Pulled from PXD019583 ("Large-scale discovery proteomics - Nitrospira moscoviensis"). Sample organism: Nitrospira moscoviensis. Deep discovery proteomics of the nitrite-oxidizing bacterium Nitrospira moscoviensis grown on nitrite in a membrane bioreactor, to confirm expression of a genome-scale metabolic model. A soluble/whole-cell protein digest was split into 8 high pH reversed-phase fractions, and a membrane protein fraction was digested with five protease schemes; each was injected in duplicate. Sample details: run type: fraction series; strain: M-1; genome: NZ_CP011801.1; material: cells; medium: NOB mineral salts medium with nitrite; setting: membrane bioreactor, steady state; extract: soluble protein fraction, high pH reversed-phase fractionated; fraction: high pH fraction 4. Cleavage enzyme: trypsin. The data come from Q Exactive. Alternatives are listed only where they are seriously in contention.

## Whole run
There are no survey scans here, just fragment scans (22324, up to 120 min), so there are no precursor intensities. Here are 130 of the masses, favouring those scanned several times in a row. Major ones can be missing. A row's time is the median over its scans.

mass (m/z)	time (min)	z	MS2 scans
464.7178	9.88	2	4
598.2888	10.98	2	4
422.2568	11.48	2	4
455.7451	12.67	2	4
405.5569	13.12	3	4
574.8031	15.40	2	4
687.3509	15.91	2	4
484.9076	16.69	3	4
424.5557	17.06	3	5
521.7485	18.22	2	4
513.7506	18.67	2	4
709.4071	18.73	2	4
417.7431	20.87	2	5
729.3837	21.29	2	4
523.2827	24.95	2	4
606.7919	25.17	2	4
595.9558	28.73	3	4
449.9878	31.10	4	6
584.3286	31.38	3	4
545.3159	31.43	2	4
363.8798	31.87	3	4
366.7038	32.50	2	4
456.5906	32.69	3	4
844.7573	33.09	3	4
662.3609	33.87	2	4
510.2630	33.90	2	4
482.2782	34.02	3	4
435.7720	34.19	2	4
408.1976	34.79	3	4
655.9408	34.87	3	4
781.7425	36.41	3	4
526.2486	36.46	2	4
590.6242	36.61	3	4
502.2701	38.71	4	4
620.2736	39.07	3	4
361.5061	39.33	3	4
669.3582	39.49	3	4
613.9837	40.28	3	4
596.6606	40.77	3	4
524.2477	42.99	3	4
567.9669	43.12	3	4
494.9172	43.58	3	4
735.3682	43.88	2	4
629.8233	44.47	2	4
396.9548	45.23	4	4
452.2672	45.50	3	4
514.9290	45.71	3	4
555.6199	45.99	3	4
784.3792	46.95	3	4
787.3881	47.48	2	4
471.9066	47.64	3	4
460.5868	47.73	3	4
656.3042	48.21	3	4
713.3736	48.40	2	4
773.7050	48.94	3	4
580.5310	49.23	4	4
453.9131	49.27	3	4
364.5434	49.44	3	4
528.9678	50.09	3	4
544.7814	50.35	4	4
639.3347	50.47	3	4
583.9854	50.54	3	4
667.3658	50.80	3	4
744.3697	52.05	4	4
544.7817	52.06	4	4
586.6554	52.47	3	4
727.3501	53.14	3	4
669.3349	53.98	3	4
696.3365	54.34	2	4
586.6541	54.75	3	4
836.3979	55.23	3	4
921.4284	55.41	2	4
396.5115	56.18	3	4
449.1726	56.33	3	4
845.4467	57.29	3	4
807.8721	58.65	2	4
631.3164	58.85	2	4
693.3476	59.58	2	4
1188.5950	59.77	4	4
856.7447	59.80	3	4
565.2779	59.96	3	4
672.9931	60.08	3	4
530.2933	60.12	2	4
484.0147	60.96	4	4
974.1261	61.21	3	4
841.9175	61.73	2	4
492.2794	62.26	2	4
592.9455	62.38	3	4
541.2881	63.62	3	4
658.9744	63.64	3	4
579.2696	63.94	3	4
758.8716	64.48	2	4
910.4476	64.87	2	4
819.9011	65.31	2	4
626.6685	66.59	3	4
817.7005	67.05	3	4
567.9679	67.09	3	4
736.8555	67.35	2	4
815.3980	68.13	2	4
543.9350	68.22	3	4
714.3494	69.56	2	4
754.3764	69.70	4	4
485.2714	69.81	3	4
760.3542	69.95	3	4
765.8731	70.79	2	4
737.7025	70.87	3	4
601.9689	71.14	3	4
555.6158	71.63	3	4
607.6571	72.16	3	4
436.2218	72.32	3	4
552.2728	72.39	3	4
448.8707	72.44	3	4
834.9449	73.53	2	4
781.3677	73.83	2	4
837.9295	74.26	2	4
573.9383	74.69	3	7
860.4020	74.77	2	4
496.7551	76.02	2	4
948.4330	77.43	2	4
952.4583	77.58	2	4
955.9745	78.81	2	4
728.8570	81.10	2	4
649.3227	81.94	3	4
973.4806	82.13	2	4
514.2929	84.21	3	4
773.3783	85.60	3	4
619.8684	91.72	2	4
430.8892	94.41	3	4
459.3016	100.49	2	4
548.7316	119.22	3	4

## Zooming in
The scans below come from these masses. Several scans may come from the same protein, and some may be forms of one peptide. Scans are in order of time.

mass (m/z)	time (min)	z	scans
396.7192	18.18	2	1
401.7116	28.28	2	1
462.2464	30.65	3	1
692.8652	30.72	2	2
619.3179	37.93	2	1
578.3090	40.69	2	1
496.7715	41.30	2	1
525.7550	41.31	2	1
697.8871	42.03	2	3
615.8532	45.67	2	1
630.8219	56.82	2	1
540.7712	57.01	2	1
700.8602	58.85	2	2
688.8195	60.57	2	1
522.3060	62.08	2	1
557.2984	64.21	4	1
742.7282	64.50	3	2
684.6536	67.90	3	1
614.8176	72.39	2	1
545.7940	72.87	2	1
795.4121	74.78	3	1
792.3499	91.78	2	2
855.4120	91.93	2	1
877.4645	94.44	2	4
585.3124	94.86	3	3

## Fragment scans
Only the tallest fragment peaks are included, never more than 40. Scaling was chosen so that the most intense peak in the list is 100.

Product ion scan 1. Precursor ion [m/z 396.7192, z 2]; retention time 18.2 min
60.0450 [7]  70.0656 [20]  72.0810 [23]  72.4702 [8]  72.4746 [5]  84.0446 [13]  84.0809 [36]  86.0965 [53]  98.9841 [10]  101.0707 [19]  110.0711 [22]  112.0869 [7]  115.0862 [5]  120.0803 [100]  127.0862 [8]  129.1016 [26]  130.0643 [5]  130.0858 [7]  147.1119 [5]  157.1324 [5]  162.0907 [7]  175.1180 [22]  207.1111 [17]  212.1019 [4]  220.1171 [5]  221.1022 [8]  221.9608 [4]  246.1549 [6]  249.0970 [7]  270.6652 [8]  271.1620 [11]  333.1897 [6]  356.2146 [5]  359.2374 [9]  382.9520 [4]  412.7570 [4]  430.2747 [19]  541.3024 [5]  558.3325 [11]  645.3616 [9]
First choice: FSQALAR (near certain, 99%)
Fragment ions:
60.05,imm. S
84.04,imm. Q-NH3
86.10,imm. L/I
101.07,imm. Q
112.09,imm. R-NH3
120.08,imm. F
175.12,y1
207.11,a2
246.15,y2
359.24,y3
430.27,y4
541.30,y5-NH3
558.33,y5
645.36,y6

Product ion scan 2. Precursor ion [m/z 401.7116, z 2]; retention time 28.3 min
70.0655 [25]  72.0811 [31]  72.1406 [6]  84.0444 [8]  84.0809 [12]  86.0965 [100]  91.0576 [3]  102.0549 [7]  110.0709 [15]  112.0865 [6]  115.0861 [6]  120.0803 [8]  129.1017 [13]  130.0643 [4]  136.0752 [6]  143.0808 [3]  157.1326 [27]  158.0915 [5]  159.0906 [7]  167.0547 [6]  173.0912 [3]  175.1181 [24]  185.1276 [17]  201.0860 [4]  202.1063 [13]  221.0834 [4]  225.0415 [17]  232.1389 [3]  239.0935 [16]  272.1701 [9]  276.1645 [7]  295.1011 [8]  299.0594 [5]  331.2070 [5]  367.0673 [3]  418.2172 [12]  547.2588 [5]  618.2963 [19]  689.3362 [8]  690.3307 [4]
First choice: LAAEWGR (near certain, 99%)
Fragment ions:
84.04,imm. E-H2O
86.10,imm. L/I
102.05,imm. E
112.09,imm. R-NH3
115.09,int. AA-CO
143.08,int. AA
157.13,a2
158.09,y1-NH3
159.09,imm. W
173.09,int. AE-CO
175.12,y1
185.13,b2
201.09,int. AE
232.14,y2
418.22,y3
547.26,y4
618.30,y5
689.34,y6

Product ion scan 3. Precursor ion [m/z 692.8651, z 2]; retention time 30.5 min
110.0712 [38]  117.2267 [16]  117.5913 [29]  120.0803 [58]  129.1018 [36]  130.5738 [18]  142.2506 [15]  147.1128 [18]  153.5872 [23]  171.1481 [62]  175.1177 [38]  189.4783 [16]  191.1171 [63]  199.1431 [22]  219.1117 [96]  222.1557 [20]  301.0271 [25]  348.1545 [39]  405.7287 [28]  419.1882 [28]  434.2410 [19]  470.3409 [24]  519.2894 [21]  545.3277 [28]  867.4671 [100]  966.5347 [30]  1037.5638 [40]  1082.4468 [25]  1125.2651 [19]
First choice: AFEAVGHQAVVTR (near certain, 99%)
Fragment ions:
110.07,imm. H
120.08,imm. F
171.15,int. VV-CO
175.12,y1
191.12,a2
199.14,int. VV
219.11,b2
348.15,b3
405.73,y7++
419.19,b4
434.24,y8++
519.29,y10++
545.33,y5
867.47,y8
966.53,y9
1037.56,y10

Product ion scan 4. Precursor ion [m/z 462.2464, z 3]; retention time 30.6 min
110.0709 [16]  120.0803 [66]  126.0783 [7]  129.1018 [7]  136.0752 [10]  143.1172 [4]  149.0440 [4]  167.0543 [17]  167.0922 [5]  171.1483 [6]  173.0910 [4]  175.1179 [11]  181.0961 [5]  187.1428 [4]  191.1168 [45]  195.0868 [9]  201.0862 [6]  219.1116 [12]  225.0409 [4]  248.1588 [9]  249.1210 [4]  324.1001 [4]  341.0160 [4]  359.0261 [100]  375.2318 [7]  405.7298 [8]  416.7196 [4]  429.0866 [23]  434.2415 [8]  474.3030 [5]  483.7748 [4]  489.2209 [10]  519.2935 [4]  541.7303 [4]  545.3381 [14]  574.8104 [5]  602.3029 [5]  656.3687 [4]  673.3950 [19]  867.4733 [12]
The same neutral mass as scan 3, in a different charge state and at about the same time. Shared peaks include scan 3's b2, y1, y5, y7++, y8, y8++ and y10++.
First choice: AFEAVGHQAVVTR (near certain, 99%)
Fragment ions:
110.07,imm. H
120.08,imm. F
167.09,int. GH-CO
173.09,int. EA-CO
175.12,y1
191.12,a2
195.09,int. GH
201.09,int. EA
219.11,b2
375.23,y3
405.73,y7++
434.24,y8++
474.30,y4
483.77,y9++
519.29,y10++
545.34,y5
574.81,y11-H2O++
656.37,y6-NH3
673.40,y6
867.47,y8

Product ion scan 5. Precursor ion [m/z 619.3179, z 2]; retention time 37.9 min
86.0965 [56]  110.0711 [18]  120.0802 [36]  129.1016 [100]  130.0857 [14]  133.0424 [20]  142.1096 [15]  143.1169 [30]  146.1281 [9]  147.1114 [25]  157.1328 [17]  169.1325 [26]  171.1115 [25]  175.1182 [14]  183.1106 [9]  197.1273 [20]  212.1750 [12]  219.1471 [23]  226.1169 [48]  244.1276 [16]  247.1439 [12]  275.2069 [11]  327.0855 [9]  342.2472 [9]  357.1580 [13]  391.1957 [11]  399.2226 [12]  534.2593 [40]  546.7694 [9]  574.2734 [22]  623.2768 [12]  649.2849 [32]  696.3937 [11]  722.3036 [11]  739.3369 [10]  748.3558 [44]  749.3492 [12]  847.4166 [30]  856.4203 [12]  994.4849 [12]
First choice: no confident match

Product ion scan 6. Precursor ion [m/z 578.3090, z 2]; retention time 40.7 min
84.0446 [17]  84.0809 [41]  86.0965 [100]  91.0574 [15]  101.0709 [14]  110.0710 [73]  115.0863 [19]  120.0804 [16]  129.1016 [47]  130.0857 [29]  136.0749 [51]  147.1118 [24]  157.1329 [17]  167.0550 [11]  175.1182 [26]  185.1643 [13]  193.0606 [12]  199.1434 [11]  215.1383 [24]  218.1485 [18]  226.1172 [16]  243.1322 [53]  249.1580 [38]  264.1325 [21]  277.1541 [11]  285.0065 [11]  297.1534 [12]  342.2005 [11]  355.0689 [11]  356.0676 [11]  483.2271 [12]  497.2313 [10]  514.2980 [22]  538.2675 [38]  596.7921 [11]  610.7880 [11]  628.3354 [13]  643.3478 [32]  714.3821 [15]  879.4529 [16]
First choice: YLELVPHER (very likely, 90%)
Fragment ions:
84.04,imm. E-H2O
86.10,imm. L/I
110.07,imm. H
136.07,imm. Y
175.12,y1
249.16,a2
277.15,b2
342.20,int. ELV
538.27,y4
879.45,y7

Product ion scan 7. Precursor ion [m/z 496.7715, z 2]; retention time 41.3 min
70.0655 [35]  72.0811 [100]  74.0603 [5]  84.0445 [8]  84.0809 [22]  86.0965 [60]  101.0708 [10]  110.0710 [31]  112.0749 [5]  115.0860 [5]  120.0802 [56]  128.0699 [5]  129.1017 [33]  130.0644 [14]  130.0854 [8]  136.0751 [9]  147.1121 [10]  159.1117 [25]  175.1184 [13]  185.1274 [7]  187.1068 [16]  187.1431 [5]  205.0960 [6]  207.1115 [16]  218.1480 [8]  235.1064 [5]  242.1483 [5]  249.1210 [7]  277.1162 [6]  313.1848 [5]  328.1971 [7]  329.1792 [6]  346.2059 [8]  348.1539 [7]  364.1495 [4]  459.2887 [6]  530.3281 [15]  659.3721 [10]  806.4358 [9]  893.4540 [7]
First choice: VSFEALQAK (near certain, 99%)
Fragment ions:
72.08,imm. V
84.04,imm. E-H2O
84.08,imm. K-NH3
86.10,imm. L/I
101.07,imm. Q
120.08,imm. F
129.10,y1-H2O
130.09,y1-NH3
147.11,y1
159.11,a2
185.13,int. AL
187.11,b2
207.11,int. SF-CO
218.15,y2
235.11,int. SF
242.15,int. LQ
249.12,int. FE-CO
277.12,int. FE
313.18,int. ALQ
328.20,y3-H2O
329.18,y3-NH3
346.21,y3
348.15,int. FEA
364.15,int. SFE
459.29,y4
530.33,y5
659.37,y6
806.44,y7

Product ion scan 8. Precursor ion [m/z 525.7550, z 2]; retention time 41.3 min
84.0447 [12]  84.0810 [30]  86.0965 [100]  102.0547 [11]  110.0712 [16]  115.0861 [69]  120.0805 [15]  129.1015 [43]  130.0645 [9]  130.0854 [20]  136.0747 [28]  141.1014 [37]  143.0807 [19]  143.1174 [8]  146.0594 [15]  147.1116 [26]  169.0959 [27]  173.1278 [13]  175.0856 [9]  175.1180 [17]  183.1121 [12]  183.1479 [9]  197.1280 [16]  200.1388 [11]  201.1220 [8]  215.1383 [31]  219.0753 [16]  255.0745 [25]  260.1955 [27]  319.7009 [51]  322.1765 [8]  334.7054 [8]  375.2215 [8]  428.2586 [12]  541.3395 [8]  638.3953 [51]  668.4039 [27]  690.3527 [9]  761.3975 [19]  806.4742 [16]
First choice: unidentified

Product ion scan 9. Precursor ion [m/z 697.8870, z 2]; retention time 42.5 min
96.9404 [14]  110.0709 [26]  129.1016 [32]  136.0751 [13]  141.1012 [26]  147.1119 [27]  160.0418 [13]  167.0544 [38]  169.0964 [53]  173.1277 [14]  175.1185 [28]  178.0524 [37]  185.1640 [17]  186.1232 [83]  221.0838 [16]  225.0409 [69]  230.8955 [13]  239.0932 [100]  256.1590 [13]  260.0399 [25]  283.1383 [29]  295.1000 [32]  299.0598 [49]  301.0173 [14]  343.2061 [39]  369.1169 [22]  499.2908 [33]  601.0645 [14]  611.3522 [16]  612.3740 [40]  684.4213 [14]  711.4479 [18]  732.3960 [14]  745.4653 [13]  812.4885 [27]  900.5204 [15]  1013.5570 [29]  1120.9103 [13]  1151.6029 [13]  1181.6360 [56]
First choice: NVPANSTVIGVPAR (near certain, 99%)
Fragment ions:
175.12,y1
186.12,a2
283.14,int. PAN
343.21,y3
499.29,y5
612.37,y6
711.45,y7
812.49,y8
1013.56,y10
1181.64,y12

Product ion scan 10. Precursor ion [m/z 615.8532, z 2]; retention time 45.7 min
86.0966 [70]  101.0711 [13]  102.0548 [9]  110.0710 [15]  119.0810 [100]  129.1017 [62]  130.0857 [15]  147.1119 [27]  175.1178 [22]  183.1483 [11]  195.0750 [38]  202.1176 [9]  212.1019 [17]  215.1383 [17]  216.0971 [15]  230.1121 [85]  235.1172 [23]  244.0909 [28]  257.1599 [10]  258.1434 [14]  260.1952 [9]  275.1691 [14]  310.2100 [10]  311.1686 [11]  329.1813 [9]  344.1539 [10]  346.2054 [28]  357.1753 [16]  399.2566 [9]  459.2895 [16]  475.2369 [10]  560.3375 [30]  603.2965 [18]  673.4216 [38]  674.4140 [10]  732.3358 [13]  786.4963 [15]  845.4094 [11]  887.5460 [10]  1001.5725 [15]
First choice: TQNTILTLAQK (near certain, 99%)
Fragment ions:
86.10,imm. L/I
101.07,imm. Q
129.10,y1-H2O
130.09,y1-NH3
147.11,y1
202.12,a2
212.10,b2-H2O
215.14,int. TI
216.10,int. NT
230.11,b2
257.16,y2-H2O
258.14,y2-NH3
275.17,y2
329.18,y3-NH3
344.15,b3
346.21,y3
399.26,int. LTLA
459.29,y4
560.34,y5
673.42,y6
786.50,y7
887.55,y8

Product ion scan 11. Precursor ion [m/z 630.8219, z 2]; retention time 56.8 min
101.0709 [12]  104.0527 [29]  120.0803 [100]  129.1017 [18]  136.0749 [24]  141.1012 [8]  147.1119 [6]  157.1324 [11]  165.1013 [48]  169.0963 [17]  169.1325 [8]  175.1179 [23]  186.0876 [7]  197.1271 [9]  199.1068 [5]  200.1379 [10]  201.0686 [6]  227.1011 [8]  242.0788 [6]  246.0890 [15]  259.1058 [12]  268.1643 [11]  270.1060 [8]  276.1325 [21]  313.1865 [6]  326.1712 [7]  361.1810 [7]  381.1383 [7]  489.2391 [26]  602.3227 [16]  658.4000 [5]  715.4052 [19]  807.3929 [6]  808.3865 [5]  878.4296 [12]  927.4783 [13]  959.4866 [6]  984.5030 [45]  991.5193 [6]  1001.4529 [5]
First choice: unknown

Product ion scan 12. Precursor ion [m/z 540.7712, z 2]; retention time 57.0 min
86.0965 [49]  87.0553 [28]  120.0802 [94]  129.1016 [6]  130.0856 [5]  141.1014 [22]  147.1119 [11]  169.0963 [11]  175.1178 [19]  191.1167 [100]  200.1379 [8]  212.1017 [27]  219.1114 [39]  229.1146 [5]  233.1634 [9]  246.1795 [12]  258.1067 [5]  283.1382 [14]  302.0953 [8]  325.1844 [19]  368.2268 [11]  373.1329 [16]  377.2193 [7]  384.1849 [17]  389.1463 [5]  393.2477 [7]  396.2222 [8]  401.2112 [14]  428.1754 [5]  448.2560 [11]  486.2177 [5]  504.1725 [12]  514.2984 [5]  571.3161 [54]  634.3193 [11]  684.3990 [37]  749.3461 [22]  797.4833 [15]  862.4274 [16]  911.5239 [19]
First choice: AFLDADAMVK (near certain, 99%)
Fragment ions:
86.10,imm. L/I
120.08,imm. F
129.10,y1-H2O
130.09,y1-NH3
147.11,y1
191.12,a2
219.11,b2
229.11,int. LD
246.18,y2
258.11,int. ADA
302.10,int. DAD
373.13,int. DADA
377.22,y3
389.15,int. ADAM
448.26,y4
634.32,y6
749.35,y7
862.43,y8
Looks chimeric with: APNLLGLPER (2+, m/z 540.31): b2 169.10, y1 175.12, b3 283.14, b4 396.22, y3 401.21, y4 514.30, y5 571.32, y6 684.40, y7 797.48, y8 911.52

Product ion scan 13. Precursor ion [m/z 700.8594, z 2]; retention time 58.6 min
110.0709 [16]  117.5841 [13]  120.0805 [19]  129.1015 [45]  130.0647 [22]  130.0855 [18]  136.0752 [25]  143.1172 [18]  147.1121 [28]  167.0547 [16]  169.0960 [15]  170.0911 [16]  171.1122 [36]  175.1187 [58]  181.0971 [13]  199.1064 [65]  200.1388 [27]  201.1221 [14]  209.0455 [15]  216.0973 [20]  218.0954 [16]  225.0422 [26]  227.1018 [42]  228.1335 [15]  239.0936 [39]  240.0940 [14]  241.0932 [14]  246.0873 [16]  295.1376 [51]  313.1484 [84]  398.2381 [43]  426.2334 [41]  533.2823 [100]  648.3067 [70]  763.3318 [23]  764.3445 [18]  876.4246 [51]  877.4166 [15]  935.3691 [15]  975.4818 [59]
First choice: PTNIVIDN[Deamidated]NLMR (very likely, 95%)
Fragment ions:
171.11,a2
175.12,y1
181.10,b2-H2O
199.11,b2
200.14,int. NI-CO
216.10,int. TN
228.13,int. NI
295.14,b3-H2O
313.15,b3
398.24,a4
426.23,b4
533.28,y4
648.31,y5
763.33,y6
876.42,y7
975.48,y8

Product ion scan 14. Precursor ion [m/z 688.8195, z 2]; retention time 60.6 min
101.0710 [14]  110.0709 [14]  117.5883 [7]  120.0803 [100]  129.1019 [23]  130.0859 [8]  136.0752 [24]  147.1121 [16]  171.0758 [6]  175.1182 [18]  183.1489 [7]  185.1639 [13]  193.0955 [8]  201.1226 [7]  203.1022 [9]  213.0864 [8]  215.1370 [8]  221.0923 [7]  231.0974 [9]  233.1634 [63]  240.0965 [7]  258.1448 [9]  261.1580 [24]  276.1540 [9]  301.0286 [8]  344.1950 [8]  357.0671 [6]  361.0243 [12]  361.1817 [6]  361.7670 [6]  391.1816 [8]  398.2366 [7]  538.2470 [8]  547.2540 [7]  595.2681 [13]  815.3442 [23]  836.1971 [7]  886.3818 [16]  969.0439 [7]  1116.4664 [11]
First choice: FLTEAGYGFDEK (near certain, 99%)
Fragment ions:
120.08,imm. F
129.10,y1-H2O
130.09,y1-NH3
136.08,imm. Y
147.11,y1
193.10,int. GY-CO
203.10,int. TE-CO
213.09,int. TE-H2O
215.14,int. LT
221.09,int. GY
231.10,int. TE
233.16,a2
258.14,y2-H2O
261.16,b2
276.15,y2
344.20,b3-H2O
391.18,y3
538.25,y4
595.27,y5
815.34,y7
886.38,y8
1116.47,y10

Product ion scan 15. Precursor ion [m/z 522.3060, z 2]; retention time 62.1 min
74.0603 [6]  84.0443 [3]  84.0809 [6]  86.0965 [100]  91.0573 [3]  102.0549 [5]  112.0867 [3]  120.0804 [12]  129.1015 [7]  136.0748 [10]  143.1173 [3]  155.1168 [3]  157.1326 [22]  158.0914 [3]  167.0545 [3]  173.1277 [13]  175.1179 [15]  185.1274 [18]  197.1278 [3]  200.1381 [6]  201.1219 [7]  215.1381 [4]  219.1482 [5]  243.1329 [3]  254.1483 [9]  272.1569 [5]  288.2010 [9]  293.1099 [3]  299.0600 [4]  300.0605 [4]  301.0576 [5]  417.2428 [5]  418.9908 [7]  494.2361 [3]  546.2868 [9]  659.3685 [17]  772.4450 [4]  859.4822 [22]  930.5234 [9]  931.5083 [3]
First choice: IASILEEIR (near certain, 99%)
Fragment ions:
84.04,imm. E-H2O
86.10,imm. L/I
102.05,imm. E
112.09,imm. R-NH3
157.13,a2
158.09,y1-NH3
173.13,int. SI-CO
175.12,y1
185.13,b2
201.12,int. SI
215.14,int. LE-CO
243.13,int. LE
254.15,b3-H2O
272.16,b3
288.20,y2
417.24,y3
546.29,y4
659.37,y5
772.45,y6
859.48,y7
930.52,y8

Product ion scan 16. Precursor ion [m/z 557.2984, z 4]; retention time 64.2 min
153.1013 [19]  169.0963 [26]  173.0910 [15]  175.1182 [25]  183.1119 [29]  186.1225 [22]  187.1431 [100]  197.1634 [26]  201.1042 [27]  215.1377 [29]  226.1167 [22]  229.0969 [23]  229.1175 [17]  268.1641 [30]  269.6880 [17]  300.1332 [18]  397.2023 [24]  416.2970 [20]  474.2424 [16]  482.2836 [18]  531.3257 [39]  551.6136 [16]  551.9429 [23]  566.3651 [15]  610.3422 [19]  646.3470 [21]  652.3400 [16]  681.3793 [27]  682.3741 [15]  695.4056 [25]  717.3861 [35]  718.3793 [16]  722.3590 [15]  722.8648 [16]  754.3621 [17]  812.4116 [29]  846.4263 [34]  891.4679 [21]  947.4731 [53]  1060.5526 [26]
First choice: IGKPAVEPMATALTEADDRLK (near certain, 99%)
Fragment ions:
153.10,b2-H2O
268.16,int. PAV
416.30,y3
474.24,y8++
531.33,y4
566.37,b6
646.35,y5
652.34,y12++
682.37,b14-NH3++
695.41,b7
717.39,y6
846.43,y7
947.47,y8
1060.55,y9

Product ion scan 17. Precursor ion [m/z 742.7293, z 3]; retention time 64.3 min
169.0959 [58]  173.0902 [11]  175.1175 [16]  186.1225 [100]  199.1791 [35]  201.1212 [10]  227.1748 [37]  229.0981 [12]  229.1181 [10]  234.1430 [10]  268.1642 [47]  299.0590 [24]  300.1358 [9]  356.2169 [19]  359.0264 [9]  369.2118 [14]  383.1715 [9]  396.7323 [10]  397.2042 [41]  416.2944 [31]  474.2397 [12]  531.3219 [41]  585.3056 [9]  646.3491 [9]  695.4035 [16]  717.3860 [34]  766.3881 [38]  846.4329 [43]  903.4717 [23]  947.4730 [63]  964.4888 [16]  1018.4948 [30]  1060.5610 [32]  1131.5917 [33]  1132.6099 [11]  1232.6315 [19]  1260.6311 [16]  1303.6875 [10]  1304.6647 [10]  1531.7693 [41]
The same neutral mass as scan 16, in a different charge state and at about the same time. The peaks in common include that scan's y3, y4, y5, y6, y7, y8, y8++ and y9.
First choice: IGKPAVEPMATALTEADDRLK (near certain, 99%)
Fragment ions:
169.10,int. PA
173.09,int. AT
186.12,int. GK
201.12,int. VE-CO
229.10,int. PM
229.12,int. VE
268.16,int. PAV
300.14,int. PMA
396.73,b8++
397.20,int. PAVE
416.29,y3
474.24,y8++
531.32,y4
585.31,int. PMATAL
646.35,y5
695.40,b7
717.39,y6
766.39,y14++
846.43,y7
947.47,y8
964.49,y18++
1060.56,y9
1131.59,y10
1232.63,y11
1303.69,y12
1531.77,y14

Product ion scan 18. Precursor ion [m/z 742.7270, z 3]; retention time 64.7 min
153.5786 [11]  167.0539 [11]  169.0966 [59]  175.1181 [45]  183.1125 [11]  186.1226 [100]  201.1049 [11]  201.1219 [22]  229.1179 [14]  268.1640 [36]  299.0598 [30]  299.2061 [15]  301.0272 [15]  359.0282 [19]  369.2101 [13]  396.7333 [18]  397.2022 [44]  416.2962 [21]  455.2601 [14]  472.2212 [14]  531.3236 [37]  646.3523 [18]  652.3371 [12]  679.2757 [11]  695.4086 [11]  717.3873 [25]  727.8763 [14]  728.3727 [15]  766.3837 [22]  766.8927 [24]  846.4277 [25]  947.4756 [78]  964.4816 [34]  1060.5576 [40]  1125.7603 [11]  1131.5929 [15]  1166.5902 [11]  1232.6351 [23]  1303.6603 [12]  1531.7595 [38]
The same neutral mass as scan 16, in a different charge state. The peaks in common include scan 16's y3, y4, y5, y6, y7, y8, y9 and y12++.
First choice: IGKPAVEPMATALTEADDRLK (near certain, 99%)
Fragment ions:
169.10,int. PA
186.12,int. GK
201.12,int. VE-CO
229.12,int. VE
268.16,int. PAV
299.21,b3
396.73,b8++
416.30,y3
472.22,int. PMATA
531.32,y4
646.35,y5
652.34,y12++
695.41,b7
717.39,y6
766.38,y14++
846.43,y7
947.48,y8
964.48,y18++
1060.56,y9
1131.59,y10
1232.64,y11
1303.66,y12
1531.76,y14

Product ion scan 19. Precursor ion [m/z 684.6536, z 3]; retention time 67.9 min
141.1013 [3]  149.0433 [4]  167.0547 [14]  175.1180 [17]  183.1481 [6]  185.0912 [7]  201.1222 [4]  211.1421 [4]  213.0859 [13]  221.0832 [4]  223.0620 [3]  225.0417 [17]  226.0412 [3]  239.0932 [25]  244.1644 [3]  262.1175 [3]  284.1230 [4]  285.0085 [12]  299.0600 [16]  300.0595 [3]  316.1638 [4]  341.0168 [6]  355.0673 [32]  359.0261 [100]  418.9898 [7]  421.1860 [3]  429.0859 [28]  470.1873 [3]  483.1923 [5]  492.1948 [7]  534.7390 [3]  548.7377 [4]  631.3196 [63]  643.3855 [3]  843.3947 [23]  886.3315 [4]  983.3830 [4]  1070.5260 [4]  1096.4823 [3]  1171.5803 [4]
First choice: LPDATMDHTNIPDPIMDR (very likely, 90%)
Fragment ions:
175.12,y1
183.15,a2
211.14,b2
284.12,int. PDA
316.16,y5++
421.19,y3
548.74,b10++
631.32,y5
843.39,y7
1070.53,y9
1096.48,b10
1171.58,y10

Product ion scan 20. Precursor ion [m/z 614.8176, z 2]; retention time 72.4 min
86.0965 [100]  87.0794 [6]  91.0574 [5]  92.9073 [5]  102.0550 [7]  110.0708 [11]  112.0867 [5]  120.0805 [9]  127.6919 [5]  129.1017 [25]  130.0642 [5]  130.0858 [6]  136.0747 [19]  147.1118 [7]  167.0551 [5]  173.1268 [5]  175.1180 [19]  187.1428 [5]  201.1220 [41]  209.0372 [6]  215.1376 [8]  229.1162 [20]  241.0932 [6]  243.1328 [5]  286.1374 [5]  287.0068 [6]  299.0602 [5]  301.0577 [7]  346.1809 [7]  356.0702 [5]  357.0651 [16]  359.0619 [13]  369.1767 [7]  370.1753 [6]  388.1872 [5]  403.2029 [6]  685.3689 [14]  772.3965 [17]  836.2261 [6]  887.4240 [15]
First choice: DLIDSPWVQR (very likely, 90%)
Fragment ions:
86.10,imm. L/I
112.09,imm. R-NH3
175.12,y1
201.12,a2
229.12,b2
685.37,y5
772.40,y6
887.42,y7

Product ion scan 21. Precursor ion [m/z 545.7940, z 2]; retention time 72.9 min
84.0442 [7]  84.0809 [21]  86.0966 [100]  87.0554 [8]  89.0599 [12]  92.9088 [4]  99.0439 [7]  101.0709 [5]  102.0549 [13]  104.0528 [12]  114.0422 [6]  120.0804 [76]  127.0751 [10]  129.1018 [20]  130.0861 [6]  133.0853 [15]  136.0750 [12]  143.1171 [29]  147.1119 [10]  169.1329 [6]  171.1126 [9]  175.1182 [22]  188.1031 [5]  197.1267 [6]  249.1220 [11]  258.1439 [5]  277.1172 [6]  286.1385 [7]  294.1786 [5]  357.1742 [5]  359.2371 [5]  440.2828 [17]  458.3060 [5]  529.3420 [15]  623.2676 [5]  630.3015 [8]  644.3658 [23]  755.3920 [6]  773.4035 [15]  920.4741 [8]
First choice: GLFEDAVALR (near certain, 99%)
Fragment ions:
84.04,imm. E-H2O
86.10,imm. L/I
102.05,imm. E
120.08,imm. F
143.12,a2
171.11,b2
175.12,y1
249.12,int. FE-CO
277.12,int. FE
286.14,int. DAV
357.17,int. DAVA
359.24,y3
458.31,y4
529.34,y5
644.37,y6
755.39,y7-H2O
773.40,y7
920.47,y8

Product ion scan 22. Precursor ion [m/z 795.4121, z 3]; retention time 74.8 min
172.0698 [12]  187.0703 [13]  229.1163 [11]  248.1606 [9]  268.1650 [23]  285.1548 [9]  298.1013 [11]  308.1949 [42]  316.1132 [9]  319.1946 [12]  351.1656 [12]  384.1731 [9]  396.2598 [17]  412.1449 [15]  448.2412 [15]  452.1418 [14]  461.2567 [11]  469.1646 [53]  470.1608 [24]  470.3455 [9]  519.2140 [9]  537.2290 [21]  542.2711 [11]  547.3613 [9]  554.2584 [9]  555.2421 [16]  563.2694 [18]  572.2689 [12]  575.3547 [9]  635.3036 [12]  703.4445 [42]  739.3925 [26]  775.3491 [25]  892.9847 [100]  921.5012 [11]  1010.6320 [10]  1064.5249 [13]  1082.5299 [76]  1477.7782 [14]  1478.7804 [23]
First choice: EGENGIPPLPGLKPPLPDDEATK (very likely, 90%)
Fragment ions:
172.07,int. NG
187.07,b2
248.16,y2
268.17,int. GIP
285.15,int. NGI
298.10,b3-H2O
308.19,int. IPP
316.11,b3
319.19,y3
396.26,int. PGLK
412.14,b4-H2O
448.24,y4
469.16,b5-H2O
563.27,y5
575.35,int. PPLPGL
635.30,int. PPLPDD
739.39,y14++
775.35,y7
892.98,y17++
1064.52,y10-H2O
1082.53,y10
1477.78,y14
1478.78,b15-H2O

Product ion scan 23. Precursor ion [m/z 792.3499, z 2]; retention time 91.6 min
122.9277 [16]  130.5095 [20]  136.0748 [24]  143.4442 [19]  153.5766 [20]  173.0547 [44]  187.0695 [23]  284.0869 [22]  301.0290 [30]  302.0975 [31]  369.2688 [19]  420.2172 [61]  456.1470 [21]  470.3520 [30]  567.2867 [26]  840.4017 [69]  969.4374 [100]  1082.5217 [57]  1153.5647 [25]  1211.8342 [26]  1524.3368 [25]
First choice: DGEEALEC[Carbamidomethyl]LFSTGR (near certain, 99%)
Fragment ions:
173.05,b2
187.07,int. GE
284.09,b3-H2O
302.10,b3
420.22,y4
567.29,y5
840.40,y7
969.44,y8
1082.52,y9
1153.56,y10

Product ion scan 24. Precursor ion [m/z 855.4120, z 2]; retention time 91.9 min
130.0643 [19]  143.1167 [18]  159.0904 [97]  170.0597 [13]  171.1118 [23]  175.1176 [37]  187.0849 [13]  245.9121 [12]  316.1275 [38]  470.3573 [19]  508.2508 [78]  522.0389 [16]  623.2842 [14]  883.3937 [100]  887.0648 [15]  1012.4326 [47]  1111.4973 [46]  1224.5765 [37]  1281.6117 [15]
First choice: AVWELVEPYDGFER (near certain, 99%)
Fragment ions:
143.12,a2
159.09,imm. W
171.11,b2
175.12,y1
316.13,int. WE
508.25,y4
623.28,y5
883.39,y7
1012.43,y8
1111.50,y9
1224.58,y10

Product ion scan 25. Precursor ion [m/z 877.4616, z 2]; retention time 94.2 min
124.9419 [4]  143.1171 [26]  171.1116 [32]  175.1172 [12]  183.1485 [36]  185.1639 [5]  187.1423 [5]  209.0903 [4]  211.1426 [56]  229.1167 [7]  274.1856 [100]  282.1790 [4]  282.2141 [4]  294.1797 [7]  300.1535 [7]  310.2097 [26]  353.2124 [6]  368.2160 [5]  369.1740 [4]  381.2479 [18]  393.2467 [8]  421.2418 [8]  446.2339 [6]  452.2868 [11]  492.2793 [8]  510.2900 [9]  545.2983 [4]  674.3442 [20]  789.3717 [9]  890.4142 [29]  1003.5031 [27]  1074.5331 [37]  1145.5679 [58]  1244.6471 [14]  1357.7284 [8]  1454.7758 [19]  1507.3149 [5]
First choice: AVEPLVAALTDEVGDVR (near certain, 99%)
Fragment ions:
143.12,a2
171.11,b2
175.12,y1
183.15,int. PL-CO
211.14,int. PL
229.12,int. VE
274.19,y2
300.15,b3
310.21,int. PLV
381.25,int. PLVA
446.23,y4
452.29,int. PLVAA
492.28,b5-H2O
510.29,b5
545.30,y5
674.34,y6
789.37,y7
890.41,y8
1003.50,y9
1074.53,y10
1145.57,y11
1244.65,y12
1357.73,y13
1454.78,y14

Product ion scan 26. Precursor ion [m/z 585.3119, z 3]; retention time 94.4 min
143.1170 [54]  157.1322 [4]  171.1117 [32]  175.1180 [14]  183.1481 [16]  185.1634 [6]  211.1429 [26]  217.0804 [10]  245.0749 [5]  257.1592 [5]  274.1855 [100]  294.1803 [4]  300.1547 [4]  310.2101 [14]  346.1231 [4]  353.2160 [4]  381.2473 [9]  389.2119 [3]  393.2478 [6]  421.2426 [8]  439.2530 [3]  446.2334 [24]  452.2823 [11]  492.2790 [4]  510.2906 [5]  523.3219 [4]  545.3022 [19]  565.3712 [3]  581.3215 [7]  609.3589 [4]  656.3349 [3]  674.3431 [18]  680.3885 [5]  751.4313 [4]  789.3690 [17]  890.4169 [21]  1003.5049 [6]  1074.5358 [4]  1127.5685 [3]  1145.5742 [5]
Same neutral mass as scan 25, in a different charge state and at about the same time. Recurring here: scan 25's y4, y5, y6, y7, y8, y9, y10 and y11.
First choice: AVEPLVAALTDEVGDVR (near certain, 99%)
Fragment ions:
143.12,a2
171.11,b2
175.12,y1
183.15,int. PL-CO
211.14,int. PL
217.08,int. TD
245.07,int. DE
257.16,y2-NH3
274.19,y2
300.15,b3
310.21,int. PLV
346.12,int. TDE
381.25,int. PLVA
389.21,y3
439.25,int. VEPL
446.23,y4
452.28,int. PLVAA
492.28,b5-H2O
510.29,b5
545.30,y5
565.37,int. PLVAAL
609.36,b6
656.33,y6-H2O
674.34,y6
680.39,b7
751.43,b8
789.37,y7
890.42,y8
1003.50,y9
1074.54,y10
1127.57,y11-H2O
1145.57,y11

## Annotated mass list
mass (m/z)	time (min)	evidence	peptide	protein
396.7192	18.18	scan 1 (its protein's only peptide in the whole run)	FSQALAR	holA (rests on one peptide)
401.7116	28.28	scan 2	LAAEWGR	HD/PDEase domain-containing protein (A0A0K2GH56)
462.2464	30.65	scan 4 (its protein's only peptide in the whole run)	AFEAVGHQAVVTR	hisH (rests on one peptide)
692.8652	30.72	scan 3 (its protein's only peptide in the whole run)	AFEAVGHQAVVTR	hisH (rests on one peptide)
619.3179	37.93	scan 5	no label	-
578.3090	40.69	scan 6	YLELVPHER	Activator of Hsp90 ATPase 1 family protein (A0A0K2GB41)
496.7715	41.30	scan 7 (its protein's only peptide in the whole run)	VSFEALQAK	Putative DNA recombination protein RmuC (A0A0K2G795) (rests on one peptide)
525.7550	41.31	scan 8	no label	-
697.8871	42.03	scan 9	NVPANSTVIGVPAR	cysE
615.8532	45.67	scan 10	TQNTILTLAQK	Putative heavy metal efflux pump protein CzcC (A0A0K2GFD8)
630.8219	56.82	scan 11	no label	-
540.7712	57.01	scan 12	AFLDADAMVK	Activator of Hsp90 ATPase 1 family protein (A0A0K2GB41)
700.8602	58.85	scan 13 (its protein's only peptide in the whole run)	PTNIVIDN[Deamidated]NLMR	Antitoxin VapB11 (A0A0K2GHL0) (rests on one peptide)
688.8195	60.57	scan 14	FLTEAGYGFDEK	Protein SirB1 N-terminal domain-containing protein (A0A0K2G7K7)
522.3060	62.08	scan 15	IASILEEIR	Protein SirB1 N-terminal domain-containing protein (A0A0K2G7K7)
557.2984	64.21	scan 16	IGKPAVEPMATALTEADDRLK	HEAT repeat domain-containing protein (A0A0K2GJ17)
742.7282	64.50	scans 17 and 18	IGKPAVEPMATALTEADDRLK	HEAT repeat domain-containing protein (A0A0K2GJ17)
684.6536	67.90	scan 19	LPDATMDHTNIPDPIMDR	cysE
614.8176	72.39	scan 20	DLIDSPWVQR	HD/PDEase domain-containing protein (A0A0K2GH56)
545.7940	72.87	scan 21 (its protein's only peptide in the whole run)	GLFEDAVALR	asnB (rests on one peptide)
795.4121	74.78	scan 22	EGENGIPPLPGLKPPLPDDEATK	Uncharacterized protein (A0A0K2GJ28)
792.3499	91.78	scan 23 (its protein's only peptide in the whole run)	DGEEALEC[Carbamidomethyl]LFSTGR	Response regulator receiver protein (A0A0K2GDQ9) (rests on one peptide)
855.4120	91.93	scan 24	AVWELVEPYDGFER	Uncharacterized protein (A0A0K2GJ28)
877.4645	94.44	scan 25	AVEPLVAALTDEVGDVR	HEAT repeat domain-containing protein (A0A0K2GJ17)
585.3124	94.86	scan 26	AVEPLVAALTDEVGDVR	HEAT repeat domain-containing protein (A0A0K2GJ17)

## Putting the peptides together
- Scans 2 and 20: 2 peptides of HD/PDEase domain-containing protein (NITMOv2_3545, A0A0K2GH56). These scans cover residues 43-52 and 334-340 of its 472 residues.
- Scans 6 and 12: 2 peptides of Activator of Hsp90 ATPase 1 family protein (NITMOv2_1380, A0A0K2GB41). These scans cover residues 22-31 and 72-80 of its 148 residues.
- Scans 9 and 19: 2 peptides of Serine acetyltransferase (cysE, A0A0K2GG70). These scans cover residues 153-166 and 175-192 of its 216 residues.
- Scans 14 and 15: 2 peptides of Protein SirB1 N-terminal domain-containing protein (NITMOv2_0469, A0A0K2G7K7). These scans cover residues 61-69 and 231-242 of its 292 residues.
- Scans 16, 17, 18, 25 and 26: 2 peptides of HEAT repeat domain-containing protein (NITMOv2_4495, A0A0K2GJ17). These scans cover residues 131-147 and 187-207 of its 235 residues.
- Scans 22 and 24: 2 peptides of Uncharacterized protein (NITMOv2_4505, A0A0K2GJ28). These scans cover residues 100-122 and 347-360 of its 421 residues.